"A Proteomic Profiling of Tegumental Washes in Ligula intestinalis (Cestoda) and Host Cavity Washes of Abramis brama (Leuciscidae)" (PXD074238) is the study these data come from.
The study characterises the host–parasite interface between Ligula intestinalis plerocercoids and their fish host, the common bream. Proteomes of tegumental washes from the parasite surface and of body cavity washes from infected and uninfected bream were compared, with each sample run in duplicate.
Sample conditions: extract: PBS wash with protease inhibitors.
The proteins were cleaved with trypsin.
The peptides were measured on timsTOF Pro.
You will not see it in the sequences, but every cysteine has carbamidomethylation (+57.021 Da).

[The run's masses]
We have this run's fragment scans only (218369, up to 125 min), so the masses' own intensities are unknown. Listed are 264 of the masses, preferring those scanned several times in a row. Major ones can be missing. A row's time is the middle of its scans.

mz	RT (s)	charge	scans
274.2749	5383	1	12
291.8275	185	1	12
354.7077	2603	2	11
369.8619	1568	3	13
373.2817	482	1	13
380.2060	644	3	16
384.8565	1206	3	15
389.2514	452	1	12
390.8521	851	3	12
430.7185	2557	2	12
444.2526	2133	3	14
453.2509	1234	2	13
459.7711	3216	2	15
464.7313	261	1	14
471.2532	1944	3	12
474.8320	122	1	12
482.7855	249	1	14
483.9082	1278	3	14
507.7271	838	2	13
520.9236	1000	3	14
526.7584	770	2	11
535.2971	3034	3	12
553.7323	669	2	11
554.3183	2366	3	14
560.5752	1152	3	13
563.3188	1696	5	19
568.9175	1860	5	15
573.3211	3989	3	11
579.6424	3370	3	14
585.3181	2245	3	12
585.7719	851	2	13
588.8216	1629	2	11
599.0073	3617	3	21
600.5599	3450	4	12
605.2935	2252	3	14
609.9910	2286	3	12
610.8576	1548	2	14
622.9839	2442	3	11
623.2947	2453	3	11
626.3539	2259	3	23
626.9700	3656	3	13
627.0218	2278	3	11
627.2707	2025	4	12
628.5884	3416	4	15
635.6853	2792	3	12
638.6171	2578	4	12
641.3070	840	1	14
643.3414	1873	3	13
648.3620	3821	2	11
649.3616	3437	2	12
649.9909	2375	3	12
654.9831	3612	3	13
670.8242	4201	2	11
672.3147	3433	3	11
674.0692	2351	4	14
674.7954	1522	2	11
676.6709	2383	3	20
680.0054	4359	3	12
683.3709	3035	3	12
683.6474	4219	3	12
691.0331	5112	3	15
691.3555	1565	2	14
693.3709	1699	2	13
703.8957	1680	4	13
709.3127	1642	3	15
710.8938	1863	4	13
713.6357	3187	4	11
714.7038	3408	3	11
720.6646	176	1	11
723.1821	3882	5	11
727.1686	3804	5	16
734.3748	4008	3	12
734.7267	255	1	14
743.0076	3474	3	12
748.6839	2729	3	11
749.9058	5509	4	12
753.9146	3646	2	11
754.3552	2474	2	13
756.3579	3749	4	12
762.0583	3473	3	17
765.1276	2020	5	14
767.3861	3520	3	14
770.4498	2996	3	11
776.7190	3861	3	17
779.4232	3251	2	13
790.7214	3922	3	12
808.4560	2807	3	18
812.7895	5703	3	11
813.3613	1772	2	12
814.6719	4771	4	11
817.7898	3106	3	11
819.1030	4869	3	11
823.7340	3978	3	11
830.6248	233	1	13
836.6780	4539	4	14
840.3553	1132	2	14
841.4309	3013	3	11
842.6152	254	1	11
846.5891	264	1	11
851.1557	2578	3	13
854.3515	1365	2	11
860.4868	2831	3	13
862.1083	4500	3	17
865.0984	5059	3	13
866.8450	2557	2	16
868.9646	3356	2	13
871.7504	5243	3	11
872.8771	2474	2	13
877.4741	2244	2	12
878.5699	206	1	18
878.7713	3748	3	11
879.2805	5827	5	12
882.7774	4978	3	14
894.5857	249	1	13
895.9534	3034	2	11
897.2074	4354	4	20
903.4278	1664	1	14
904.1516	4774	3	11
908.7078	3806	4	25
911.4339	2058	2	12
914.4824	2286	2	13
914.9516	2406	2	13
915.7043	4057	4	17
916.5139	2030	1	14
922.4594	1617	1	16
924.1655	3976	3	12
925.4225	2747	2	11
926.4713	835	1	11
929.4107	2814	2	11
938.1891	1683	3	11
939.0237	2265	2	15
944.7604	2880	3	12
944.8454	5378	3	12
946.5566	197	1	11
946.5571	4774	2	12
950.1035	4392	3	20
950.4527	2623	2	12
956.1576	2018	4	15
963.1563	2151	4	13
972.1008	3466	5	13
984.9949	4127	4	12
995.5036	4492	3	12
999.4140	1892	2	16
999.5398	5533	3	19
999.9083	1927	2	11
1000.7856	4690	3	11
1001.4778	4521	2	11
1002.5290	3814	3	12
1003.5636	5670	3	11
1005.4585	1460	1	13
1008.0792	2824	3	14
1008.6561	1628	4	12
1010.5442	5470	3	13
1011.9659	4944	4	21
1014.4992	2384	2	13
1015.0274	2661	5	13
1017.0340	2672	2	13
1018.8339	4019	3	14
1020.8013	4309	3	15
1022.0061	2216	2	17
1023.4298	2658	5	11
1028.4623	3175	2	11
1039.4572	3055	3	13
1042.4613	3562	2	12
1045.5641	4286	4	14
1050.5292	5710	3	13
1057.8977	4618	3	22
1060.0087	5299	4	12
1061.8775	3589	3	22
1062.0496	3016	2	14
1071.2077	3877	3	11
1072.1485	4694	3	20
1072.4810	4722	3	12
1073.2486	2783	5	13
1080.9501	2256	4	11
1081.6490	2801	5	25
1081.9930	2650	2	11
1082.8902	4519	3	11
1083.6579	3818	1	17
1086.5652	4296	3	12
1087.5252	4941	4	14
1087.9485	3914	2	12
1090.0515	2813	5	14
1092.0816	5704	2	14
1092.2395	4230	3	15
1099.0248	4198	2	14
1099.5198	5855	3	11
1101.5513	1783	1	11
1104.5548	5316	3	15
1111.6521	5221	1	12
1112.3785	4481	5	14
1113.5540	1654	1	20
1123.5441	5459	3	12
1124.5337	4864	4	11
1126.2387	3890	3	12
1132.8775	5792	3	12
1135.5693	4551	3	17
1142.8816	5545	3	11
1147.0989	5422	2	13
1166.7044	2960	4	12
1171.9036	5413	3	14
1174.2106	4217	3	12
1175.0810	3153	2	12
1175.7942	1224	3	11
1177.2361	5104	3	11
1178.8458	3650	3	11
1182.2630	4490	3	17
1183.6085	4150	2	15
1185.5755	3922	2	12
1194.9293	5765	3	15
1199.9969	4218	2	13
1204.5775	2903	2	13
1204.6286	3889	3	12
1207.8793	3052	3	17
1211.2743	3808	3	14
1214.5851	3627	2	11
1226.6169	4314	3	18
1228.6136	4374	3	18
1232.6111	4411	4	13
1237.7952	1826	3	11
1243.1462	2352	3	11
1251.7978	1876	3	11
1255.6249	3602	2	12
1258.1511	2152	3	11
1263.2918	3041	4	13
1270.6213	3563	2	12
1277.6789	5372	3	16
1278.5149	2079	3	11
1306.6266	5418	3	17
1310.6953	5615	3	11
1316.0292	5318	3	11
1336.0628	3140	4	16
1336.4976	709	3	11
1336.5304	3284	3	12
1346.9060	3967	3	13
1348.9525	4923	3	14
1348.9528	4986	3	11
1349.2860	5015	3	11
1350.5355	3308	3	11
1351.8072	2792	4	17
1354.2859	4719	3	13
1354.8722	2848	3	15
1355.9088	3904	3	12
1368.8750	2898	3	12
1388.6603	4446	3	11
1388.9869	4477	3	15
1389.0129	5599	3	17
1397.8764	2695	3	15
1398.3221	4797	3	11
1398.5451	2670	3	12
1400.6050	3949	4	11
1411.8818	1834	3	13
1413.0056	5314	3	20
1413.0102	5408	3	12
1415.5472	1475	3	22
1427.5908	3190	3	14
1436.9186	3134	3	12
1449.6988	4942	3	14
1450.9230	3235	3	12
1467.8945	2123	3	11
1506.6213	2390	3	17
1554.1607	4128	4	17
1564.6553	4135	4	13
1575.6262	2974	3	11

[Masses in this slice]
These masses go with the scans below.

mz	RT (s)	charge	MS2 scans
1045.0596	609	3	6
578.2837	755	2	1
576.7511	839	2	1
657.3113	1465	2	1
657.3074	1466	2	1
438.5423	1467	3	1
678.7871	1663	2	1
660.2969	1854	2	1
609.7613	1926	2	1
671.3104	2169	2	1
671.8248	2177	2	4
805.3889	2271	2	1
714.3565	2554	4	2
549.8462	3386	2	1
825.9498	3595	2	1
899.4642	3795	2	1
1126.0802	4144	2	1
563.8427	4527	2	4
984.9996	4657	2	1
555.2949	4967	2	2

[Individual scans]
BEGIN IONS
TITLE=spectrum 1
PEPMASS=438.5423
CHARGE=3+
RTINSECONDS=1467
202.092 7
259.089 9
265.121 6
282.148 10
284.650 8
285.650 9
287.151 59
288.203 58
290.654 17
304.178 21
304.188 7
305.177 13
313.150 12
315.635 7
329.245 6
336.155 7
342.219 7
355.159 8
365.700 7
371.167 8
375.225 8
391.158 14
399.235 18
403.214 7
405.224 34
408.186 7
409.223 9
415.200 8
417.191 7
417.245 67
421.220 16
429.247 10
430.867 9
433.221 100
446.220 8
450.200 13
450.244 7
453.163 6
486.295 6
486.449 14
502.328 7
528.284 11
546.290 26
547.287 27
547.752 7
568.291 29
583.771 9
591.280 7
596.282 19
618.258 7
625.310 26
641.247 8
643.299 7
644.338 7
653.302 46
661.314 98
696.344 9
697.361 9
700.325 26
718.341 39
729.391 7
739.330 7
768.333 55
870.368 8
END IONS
Peaks accounted for: 288.203 [y2] | 417.245 [y3] | 546.290 [y4] | 661.314 [y5] | 718.341 [y6] | 583.771 [y9++] | 304.178 [b2] | 433.221 [b3] | 596.282 [b4] | 653.302 [b5] | 768.333 [b6] | 399.235 [y3-H2O] | 528.284 [y4-H2O] | 643.299 [y5-H2O] | 700.325 [y6-H2O] | 287.151 [b2-NH3] | 405.224 [a3] | 568.291 [a4] | 625.310 [a5]
Interpretation: FREYGDEELR (99%)

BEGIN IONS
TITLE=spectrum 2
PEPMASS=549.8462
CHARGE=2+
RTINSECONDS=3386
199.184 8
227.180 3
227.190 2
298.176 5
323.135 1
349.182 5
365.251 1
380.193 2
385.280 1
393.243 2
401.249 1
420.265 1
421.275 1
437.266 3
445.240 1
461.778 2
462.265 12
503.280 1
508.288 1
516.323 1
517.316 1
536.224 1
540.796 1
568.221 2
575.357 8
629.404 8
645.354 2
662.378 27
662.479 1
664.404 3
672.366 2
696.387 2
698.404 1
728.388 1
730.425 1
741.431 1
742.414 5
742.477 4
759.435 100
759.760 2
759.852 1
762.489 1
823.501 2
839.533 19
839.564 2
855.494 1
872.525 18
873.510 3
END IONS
Peaks accounted for: 349.182 [y3] | 462.265 [y4] | 575.357 [y5] | 662.378 [y6] | 759.435 [y7] | 872.525 [y8] | 445.240 [y4-NH3] | 645.354 [y6-NH3] | 741.431 [y7-H2O] | 742.414 [y7-NH3] | 855.494 [y8-NH3] | 199.184 [a2] | 298.176 [int(LPS)]
Interpretation: LILPSLISSR (99%)

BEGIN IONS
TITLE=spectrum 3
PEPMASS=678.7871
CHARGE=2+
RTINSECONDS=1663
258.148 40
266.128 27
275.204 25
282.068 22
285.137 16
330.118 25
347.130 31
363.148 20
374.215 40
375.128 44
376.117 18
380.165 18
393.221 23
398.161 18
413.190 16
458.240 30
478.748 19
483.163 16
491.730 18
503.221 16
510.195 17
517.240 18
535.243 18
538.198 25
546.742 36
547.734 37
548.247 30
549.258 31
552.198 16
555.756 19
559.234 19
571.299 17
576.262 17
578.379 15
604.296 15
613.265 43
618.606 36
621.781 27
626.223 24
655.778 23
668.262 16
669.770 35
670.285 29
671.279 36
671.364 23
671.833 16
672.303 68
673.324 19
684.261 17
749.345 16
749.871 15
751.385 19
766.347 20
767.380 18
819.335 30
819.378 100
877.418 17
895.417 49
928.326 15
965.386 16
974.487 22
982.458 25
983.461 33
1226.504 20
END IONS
Peaks accounted for: 672.303 [y5] | 819.378 [y6] | 982.458 [y7] | 491.730 [y7++] | 555.756 [y8++] | 613.265 [y9++] | 375.128 [b3] | 538.198 [b4] | 258.148 [y2-H2O] | 517.240 [y4-H2O] | 546.742 [y8-H2O++] | 670.285 [precursor-NH3++] | 413.190 [int(FHQ)]
Interpretation: MDQYFHQMEK (99%)

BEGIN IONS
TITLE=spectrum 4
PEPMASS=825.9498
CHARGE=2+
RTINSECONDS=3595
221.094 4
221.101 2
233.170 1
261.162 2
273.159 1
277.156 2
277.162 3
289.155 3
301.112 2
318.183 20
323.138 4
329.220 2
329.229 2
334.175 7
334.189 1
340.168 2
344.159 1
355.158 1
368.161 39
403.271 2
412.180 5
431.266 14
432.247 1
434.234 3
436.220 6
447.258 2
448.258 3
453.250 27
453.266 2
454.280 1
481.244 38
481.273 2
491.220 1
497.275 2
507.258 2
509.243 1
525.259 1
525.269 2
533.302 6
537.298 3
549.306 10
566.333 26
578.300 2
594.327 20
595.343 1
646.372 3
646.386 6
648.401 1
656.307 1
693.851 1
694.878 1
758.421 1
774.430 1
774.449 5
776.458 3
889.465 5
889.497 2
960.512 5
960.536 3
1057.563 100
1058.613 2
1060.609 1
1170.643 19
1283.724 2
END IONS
Peaks accounted for: 434.234 [y4] | 533.302 [y5] | 646.386 [y6] | 774.449 [y7] | 889.465 [y8] | 960.512 [y9] | 1057.563 [y10] | 1170.643 [y11] | 1283.724 [y12] | 221.094 [b2] | 368.161 [b3] | 481.244 [b4] | 594.327 [b5] | 340.168 [a3] | 453.250 [a4] | 566.333 [a5] | 318.183 [int(GFL)] | 412.180 [int(PADQ)] | 431.266 [int(GFLL)] | 525.269 [int(PADQI)]
Interpretation: YGFLLPADQIVSTAR (99%)

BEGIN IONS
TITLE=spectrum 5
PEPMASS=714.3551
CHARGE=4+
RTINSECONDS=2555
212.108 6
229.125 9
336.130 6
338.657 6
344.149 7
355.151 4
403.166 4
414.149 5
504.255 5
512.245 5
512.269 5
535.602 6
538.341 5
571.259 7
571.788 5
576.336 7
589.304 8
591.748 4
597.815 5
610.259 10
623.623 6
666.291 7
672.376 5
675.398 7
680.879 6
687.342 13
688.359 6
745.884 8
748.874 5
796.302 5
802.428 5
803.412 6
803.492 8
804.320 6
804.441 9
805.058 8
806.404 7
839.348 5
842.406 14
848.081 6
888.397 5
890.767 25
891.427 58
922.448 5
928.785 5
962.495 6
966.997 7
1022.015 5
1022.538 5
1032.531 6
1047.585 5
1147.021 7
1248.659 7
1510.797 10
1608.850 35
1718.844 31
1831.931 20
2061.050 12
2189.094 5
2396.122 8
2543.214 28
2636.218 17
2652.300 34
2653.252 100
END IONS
Peaks accounted for: 576.336 [y5] | 675.398 [y6] | 803.492 [y7] | 1047.585 [y9] | 688.359 [y12++] | 802.428 [y14++] | 1718.844 [y15] | 1831.931 [y16] | 966.997 [y17++] | 2061.050 [y18] | 2189.094 [y19] | 805.058 [y21+++] | 848.081 [y22+++] | 890.767 [y23+++] | 922.448 [b8] | 512.245 [b9++] | 1022.015 [y18-H2O++] | 2396.122 [y21-NH3] | 2652.300 [y23-H2O] | 2653.252 [y23-NH3]
Interpretation: ALQEAH[+15.9949]QQTLDDLQAEEDKVNTLTK (65%)

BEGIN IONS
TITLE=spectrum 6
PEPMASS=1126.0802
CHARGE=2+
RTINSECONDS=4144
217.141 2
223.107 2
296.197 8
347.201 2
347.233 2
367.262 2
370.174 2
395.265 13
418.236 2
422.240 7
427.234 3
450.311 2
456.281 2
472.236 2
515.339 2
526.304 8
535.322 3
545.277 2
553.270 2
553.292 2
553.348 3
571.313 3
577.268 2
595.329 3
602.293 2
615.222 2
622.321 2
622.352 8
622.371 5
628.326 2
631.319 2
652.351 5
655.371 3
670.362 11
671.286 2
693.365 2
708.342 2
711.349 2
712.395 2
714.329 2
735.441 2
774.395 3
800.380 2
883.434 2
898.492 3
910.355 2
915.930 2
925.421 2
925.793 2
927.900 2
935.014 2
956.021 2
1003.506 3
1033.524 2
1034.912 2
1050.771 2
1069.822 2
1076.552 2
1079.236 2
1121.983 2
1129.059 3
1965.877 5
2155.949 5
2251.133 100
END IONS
Peaks accounted for: 422.240 [y3] | 535.322 [y4] | 622.352 [y5] | 735.441 [y6] | 898.492 [y7] | 1076.552 [y19++] | 296.197 [b3] | 395.265 [b4] | 526.304 [b5] | 670.362 [b7] | 652.351 [b7-H2O] | 2251.133 [precursor] | 427.234 [int(PVVM)]
Interpretation: VPVVMGSPDDVQEYISIFQK (99%)

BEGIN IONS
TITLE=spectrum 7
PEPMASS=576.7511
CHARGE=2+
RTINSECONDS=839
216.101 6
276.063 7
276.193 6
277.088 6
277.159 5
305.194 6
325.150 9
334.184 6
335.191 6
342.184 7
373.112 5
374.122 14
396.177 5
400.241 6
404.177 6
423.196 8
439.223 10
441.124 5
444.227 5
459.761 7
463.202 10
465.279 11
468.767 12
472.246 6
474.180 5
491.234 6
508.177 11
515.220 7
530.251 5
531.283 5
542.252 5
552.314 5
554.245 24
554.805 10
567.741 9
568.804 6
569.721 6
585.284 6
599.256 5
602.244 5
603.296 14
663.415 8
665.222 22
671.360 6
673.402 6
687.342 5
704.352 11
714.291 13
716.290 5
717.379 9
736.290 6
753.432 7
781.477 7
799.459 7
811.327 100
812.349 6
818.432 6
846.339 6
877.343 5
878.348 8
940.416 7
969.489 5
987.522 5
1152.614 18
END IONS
Peaks accounted for: 554.245 [y4] | 811.327 [y6] | 342.184 [b3] | 439.223 [b4] | 599.256 [b5] | 714.291 [b6] | 877.343 [b7] | 325.150 [b3-NH3] | 567.741 [precursor-H2O++] | 665.222 [int(PCDYE)]
Interpretation: [+27.9949]-NAKPCDYEK (70%)

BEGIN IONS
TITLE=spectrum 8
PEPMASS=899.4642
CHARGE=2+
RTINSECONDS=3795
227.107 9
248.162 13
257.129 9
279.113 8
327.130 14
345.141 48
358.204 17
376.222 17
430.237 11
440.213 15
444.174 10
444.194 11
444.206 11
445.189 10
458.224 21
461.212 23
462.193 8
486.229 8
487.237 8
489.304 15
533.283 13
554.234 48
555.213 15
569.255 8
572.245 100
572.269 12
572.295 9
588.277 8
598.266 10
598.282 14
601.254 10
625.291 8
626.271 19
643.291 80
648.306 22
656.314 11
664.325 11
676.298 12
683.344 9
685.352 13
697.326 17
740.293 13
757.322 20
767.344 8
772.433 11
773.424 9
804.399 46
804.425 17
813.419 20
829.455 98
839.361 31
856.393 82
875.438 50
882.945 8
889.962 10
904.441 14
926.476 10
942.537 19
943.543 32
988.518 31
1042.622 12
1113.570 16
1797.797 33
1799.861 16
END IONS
Peaks accounted for: 248.162 [y2] | 376.222 [y3] | 489.304 [y4] | 772.433 [y6] | 829.455 [y7] | 942.537 [y8] | 444.194 [b4] | 572.245 [b5] | 643.291 [b6] | 757.322 [b7] | 856.393 [b8] | 358.204 [y3-H2O] | 554.234 [b5-H2O] | 555.213 [b5-NH3] | 740.293 [b7-NH3] | 839.361 [b8-NH3] | 461.212 [int(FANQ)]
Interpretation: [-17.0265]-QFANQANVIGPWIQTK (99%)

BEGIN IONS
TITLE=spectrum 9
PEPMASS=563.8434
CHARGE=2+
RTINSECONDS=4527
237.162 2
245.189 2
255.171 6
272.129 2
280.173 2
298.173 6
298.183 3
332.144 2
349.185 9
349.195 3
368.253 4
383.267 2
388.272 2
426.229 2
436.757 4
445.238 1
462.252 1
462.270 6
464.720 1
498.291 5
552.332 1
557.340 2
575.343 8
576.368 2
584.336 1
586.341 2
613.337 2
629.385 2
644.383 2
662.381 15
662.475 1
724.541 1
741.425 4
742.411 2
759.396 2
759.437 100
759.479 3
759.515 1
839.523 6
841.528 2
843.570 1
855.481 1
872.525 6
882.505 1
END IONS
Against scan 2, the neutral mass is about 27.99 Da heavier. Recurring here: that scan's y3, y4, y5, y6, y7 and y8.
Peaks accounted for: 349.185 [y3] | 462.270 [y4] | 575.343 [y5] | 662.381 [y6] | 759.437 [y7] | 872.525 [y8] | 436.757 [y8++] | 255.171 [b2] | 368.253 [b3] | 552.332 [b5] | 445.238 [y4-NH3] | 557.340 [y5-H2O] | 644.383 [y6-H2O] | 741.425 [y7-H2O] | 742.411 [y7-NH3] | 855.481 [y8-NH3] | 237.162 [b2-H2O] | 498.291 [int(PSLIS)]
Interpretation: [+27.9949]-LILPSLISSR (85%)

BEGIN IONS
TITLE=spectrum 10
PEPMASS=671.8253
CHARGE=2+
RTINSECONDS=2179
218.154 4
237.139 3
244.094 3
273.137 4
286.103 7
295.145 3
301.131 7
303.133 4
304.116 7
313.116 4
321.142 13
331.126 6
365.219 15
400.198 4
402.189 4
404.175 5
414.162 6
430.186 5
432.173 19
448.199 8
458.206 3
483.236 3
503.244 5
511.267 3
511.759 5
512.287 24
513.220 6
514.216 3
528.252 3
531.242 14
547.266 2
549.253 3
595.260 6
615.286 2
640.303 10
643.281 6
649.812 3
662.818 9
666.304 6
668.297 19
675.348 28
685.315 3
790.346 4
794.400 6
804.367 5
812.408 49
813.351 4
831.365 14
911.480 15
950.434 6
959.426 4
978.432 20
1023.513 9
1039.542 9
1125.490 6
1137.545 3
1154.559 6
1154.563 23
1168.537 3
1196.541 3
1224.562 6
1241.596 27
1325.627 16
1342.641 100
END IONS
Peaks accounted for: -
Interpretation: no peptide assigned

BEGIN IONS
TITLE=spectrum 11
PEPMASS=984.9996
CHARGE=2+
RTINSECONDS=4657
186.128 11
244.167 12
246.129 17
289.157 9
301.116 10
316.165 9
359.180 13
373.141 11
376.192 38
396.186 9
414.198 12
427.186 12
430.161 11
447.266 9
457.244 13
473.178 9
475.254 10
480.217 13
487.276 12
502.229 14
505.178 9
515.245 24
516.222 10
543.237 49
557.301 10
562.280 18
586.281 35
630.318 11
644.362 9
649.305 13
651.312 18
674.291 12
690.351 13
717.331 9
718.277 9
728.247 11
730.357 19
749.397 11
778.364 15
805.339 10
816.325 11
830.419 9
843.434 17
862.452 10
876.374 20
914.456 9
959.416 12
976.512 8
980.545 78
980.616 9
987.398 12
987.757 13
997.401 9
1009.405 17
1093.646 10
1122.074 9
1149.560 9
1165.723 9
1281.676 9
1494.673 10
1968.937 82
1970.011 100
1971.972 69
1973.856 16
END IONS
Peaks accounted for: 457.244 [y3] | 586.281 [y4] | 980.545 [y8] | 1093.646 [y9] | 414.198 [b4] | 543.237 [b5] | 805.339 [b7] | 876.374 [b8] | 396.186 [b4-H2O] | 515.245 [a5] | 301.116 [int(GDQ)]
Interpretation: IGDQEFDALPALLEFYK (90%)

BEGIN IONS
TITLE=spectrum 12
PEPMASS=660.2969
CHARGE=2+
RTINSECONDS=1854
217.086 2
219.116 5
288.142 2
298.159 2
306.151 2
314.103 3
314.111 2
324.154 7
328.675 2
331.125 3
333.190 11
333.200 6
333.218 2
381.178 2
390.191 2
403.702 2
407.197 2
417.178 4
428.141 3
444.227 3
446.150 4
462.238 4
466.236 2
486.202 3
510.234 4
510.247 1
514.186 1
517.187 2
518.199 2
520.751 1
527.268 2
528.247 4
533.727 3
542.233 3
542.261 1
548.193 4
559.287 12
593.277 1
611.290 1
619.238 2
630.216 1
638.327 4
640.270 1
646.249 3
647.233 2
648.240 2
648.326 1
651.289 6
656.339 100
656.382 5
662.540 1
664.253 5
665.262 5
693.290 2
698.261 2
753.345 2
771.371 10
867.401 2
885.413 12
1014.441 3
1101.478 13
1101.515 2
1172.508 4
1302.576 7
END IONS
Peaks accounted for: 333.190 [y2] | 462.238 [y3] | 559.287 [y4] | 656.339 [y5] | 328.675 [y5++] | 771.371 [y6] | 885.413 [y7] | 1014.441 [y8] | 1101.478 [y9] | 1172.508 [y10] | 219.116 [b2] | 664.253 [b6] | 444.227 [y3-H2O] | 542.261 [y4-NH3] | 638.327 [y5-H2O] | 753.345 [y6-H2O] | 867.401 [y7-H2O] | 542.233 [y9-H2O++] | 417.178 [b4-H2O] | 646.249 [b6-H2O] | 647.233 [b6-NH3] | 651.289 [precursor-H2O++] | 324.154 [int(PPE)] | 331.125 [int(SEN)] | 446.150 [int(SEND)] | 510.234 [int(PPEW)]
Interpretation: FASENDPPEWK (99%)

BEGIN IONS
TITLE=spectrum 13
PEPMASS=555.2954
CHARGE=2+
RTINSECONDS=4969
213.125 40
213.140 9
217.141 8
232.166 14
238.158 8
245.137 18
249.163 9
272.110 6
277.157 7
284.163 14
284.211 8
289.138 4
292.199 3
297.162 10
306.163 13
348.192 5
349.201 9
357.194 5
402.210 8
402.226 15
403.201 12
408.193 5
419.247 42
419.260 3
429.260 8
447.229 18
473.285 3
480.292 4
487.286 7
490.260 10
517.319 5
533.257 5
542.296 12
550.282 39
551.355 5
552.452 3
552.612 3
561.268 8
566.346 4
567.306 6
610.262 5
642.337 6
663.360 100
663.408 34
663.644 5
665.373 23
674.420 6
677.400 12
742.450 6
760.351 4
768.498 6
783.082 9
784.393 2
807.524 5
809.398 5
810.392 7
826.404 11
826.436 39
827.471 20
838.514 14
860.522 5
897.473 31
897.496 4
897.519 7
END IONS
Peaks accounted for: 306.163 [y2] | 419.247 [y3] | 550.282 [y4] | 663.360 [y5] | 826.436 [y6] | 897.473 [y7] | 213.125 [b2] | 284.163 [b3] | 447.229 [b4] | 289.138 [y2-NH3] | 402.210 [y3-NH3] | 533.257 [y4-NH3] | 809.398 [y6-NH3] | 542.296 [b5-H2O] | 249.163 [int(YL-CO)] | 277.157 [int(YL)] | 348.192 [int(AYL)]
Interpretation: [+27.9949]-IAAYLMLMR (90%)

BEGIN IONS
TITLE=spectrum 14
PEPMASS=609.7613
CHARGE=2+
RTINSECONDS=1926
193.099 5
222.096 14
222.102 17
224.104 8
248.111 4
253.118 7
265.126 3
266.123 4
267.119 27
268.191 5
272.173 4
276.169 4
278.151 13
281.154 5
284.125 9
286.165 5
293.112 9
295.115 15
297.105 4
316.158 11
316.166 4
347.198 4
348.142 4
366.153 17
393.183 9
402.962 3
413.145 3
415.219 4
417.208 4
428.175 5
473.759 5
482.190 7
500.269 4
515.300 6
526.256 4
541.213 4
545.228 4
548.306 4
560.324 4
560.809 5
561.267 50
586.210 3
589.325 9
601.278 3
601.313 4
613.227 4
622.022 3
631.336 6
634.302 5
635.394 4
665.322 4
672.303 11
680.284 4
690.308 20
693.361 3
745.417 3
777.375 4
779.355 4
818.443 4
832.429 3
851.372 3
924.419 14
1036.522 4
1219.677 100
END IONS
Peaks accounted for: 278.151 [y2] | 393.183 [y3] | 561.267 [y5] | 690.308 [y6] | 924.419 [y8] | 295.115 [b2] | 366.153 [b3] | 672.303 [y6-H2O] | 348.142 [b3-H2O] | 267.119 [a2] | 284.125 [int(PAD)]
Interpretation: MYAYEPADMK (99%)

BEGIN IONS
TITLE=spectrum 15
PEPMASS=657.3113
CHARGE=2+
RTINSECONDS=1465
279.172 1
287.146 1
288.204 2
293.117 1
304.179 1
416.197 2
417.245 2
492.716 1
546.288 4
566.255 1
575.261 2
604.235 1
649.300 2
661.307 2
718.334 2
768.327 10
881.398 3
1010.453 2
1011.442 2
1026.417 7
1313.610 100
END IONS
The same neutral mass as scan 1, at another charge and at about the same time. The peaks in common include scan 1's b2, b6, y2, y3, y4, y5 and y6.
Peaks accounted for: 288.204 [y2] | 417.245 [y3] | 546.288 [y4] | 661.307 [y5] | 718.334 [y6] | 881.398 [y7] | 1010.453 [y8] | 304.179 [b2] | 768.327 [b6] | 1026.417 [b8] | 575.261 [y9-NH3++] | 287.146 [b2-NH3] | 416.197 [b3-NH3] | 1313.610 [precursor]
Interpretation: FREYGDEELR (99%)

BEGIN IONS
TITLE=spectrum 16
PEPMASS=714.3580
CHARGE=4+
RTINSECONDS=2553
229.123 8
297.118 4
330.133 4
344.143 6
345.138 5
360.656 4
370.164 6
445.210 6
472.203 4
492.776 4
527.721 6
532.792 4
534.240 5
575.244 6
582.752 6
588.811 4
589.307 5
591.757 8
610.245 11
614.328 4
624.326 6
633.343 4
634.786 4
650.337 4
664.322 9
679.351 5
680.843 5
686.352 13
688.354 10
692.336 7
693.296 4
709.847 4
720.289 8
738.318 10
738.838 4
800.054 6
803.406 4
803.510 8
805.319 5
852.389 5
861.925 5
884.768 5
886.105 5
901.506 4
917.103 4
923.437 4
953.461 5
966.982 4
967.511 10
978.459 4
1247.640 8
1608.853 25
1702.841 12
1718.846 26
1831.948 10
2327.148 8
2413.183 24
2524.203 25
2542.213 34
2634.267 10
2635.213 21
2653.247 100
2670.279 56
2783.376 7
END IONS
Peaks accounted for: 803.510 [y7] | 588.811 [y10++] | 1247.640 [y11] | 624.326 [y11++] | 688.354 [y12++] | 1718.846 [y15] | 1831.948 [y16] | 966.982 [y17++] | 2413.183 [y21] | 2542.213 [y22] | 2670.279 [y23] | 2783.376 [y24] | 901.506 [y8-NH3] | 679.351 [y12-H2O++] | 2524.203 [y22-H2O] | 2653.247 [y23-NH3] | 709.847 [precursor-H2O++++] | 344.143 [int(LDD)] | 472.203 [int(DDLQ)]
Interpretation: ALQEAH[+15.9949]QQTLDDLQAEEDKVNTLTK (30%)

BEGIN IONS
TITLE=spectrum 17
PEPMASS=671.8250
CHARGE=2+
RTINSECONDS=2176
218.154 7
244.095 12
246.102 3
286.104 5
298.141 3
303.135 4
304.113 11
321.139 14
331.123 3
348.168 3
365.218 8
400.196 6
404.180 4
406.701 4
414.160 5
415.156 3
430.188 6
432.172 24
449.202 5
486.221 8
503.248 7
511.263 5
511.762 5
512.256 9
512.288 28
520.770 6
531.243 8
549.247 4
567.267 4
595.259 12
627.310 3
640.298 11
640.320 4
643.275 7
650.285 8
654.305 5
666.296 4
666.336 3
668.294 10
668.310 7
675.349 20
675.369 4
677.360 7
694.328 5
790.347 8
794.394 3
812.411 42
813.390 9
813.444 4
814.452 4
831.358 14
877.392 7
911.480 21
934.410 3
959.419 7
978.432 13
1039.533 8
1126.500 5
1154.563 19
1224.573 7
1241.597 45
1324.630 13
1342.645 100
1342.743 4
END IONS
Peaks accounted for: -
Interpretation: none found

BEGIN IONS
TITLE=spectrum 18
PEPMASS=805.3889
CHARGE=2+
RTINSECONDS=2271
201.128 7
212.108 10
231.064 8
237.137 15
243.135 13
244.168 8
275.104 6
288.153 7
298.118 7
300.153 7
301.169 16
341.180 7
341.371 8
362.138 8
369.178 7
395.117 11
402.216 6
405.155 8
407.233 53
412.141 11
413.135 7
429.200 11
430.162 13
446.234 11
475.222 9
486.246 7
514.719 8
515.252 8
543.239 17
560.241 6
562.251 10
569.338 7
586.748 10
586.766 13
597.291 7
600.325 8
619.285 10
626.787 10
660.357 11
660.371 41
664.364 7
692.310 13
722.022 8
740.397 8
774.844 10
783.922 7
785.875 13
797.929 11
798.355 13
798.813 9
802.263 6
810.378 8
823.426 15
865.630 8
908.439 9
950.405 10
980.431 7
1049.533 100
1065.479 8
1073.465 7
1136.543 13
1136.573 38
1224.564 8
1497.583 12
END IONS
Peaks accounted for: 244.168 [y2] | 407.233 [y3] | 660.371 [y6] | 823.426 [y7] | 1049.533 [y9] | 1136.573 [y10] | 950.405 [b9] | 369.178 [b4-H2O] | 543.239 [b6-H2O]
Interpretation: SGELSSPEYPGVYPK (85%)

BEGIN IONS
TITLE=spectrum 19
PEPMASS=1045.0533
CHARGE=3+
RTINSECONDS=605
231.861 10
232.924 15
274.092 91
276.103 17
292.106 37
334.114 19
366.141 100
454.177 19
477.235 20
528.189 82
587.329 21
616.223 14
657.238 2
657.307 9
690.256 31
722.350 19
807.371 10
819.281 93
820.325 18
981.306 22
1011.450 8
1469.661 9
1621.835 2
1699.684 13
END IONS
Peaks accounted for: -
Interpretation: unknown

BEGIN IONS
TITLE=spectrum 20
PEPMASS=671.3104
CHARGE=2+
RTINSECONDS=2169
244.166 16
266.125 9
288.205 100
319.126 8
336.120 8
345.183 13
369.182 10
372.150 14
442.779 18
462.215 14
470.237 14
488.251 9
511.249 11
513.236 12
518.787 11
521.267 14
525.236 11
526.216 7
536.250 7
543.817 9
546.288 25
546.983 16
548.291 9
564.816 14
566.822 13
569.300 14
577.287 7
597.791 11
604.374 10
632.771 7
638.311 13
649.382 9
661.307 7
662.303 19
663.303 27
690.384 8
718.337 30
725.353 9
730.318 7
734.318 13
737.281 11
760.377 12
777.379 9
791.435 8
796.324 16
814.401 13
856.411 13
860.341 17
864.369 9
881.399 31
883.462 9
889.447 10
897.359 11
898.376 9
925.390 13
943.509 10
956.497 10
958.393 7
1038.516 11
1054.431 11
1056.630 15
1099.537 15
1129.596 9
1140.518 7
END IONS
Compared with scan 15, the neutral mass is about 28.00 Da heavier. The peaks in common include that scan's y2, y4, y5, y6 and y7. Shifted by that mass: scan 15's b6 to 796.324.
Peaks accounted for: 288.205 [y2] | 546.288 [y4] | 661.307 [y5] | 718.337 [y6] | 881.399 [y7] | 796.324 [b6] | 864.369 [y7-NH3] | 662.303 [precursor-H2O++] | 336.120 [int(YGD)]
Interpretation: [+27.9949]-FREYGDEELR (80%)

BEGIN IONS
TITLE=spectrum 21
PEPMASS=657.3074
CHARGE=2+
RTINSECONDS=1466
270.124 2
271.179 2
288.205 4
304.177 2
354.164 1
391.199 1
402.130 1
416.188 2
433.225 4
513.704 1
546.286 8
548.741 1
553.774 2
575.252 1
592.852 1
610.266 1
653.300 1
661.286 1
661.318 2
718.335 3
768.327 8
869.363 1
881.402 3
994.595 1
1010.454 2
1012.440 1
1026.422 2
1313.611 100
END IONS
Same neutral mass as scan 1, at another charge and at about the same time. Shared peaks include that scan's b2, b3, b5, b6, y2, y4, y5 and y6.
Peaks accounted for: 288.205 [y2] | 546.286 [y4] | 661.318 [y5] | 718.335 [y6] | 881.402 [y7] | 1010.454 [y8] | 304.177 [b2] | 433.225 [b3] | 653.300 [b5] | 768.327 [b6] | 1026.422 [b8] | 513.704 [b8++] | 271.179 [y2-NH3] | 575.252 [y9-NH3++] | 416.188 [b3-NH3] | 1313.611 [precursor]
Interpretation: FREYGDEELR (99%)

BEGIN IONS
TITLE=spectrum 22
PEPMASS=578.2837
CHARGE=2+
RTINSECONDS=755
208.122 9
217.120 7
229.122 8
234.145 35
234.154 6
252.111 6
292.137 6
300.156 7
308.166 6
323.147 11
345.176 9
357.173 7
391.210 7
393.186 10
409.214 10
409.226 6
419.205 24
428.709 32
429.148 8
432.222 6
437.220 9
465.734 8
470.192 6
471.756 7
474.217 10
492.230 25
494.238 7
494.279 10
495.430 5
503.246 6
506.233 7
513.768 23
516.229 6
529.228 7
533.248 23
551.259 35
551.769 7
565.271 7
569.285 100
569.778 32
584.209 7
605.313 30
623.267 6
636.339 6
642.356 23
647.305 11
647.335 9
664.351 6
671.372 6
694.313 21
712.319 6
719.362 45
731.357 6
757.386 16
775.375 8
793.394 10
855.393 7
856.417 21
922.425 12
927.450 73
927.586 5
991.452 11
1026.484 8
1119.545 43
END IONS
Peaks accounted for: 234.145 [y2] | 492.230 [y4] | 605.313 [y5] | 719.362 [y6] | 856.417 [y7] | 428.709 [y7++] | 927.450 [y8] | 513.768 [y9++] | 229.122 [b2] | 300.156 [b3] | 437.220 [b4] | 551.259 [b5] | 664.351 [b6] | 793.394 [b7] | 922.425 [b8] | 217.120 [y2-NH3] | 345.176 [y3-H2O] | 474.217 [y4-H2O] | 419.205 [b4-H2O] | 533.248 [b5-H2O] | 647.305 [b6-NH3] | 775.375 [b7-H2O] | 991.452 [b9-H2O] | 569.285 [precursor-H2O++] | 569.778 [precursor-NH3++] | 252.111 [int(HN)] | 323.147 [int(AHN)] | 494.238 [int(HNLE)]
Interpretation: EVAHNLEESK (99%)

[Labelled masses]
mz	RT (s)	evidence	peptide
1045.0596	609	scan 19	unassigned
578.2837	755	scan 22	EVAHNLEESK
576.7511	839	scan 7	[+27.9949]-NAKPCDYEK (uncertain)
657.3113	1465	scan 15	FREYGDEELR
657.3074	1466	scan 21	FREYGDEELR
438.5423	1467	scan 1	FREYGDEELR
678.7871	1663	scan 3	MDQYFHQMEK
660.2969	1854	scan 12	FASENDPPEWK
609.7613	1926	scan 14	MYAYEPADMK
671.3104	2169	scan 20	[+27.9949]-FREYGDEELR (uncertain)
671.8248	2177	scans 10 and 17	unassigned
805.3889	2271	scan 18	SGELSSPEYPGVYPK
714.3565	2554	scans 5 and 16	ALQEAH[+15.9949]QQTLDDLQAEEDKVNTLTK (uncertain)
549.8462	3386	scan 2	LILPSLISSR
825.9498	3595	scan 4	YGFLLPADQIVSTAR
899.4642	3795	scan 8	[-17.0265]-QFANQANVIGPWIQTK
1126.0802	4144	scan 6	VPVVMGSPDDVQEYISIFQK
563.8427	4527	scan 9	[+27.9949]-LILPSLISSR
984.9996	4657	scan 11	IGDQEFDALPALLEFYK
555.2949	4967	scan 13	[+27.9949]-IAAYLMLMR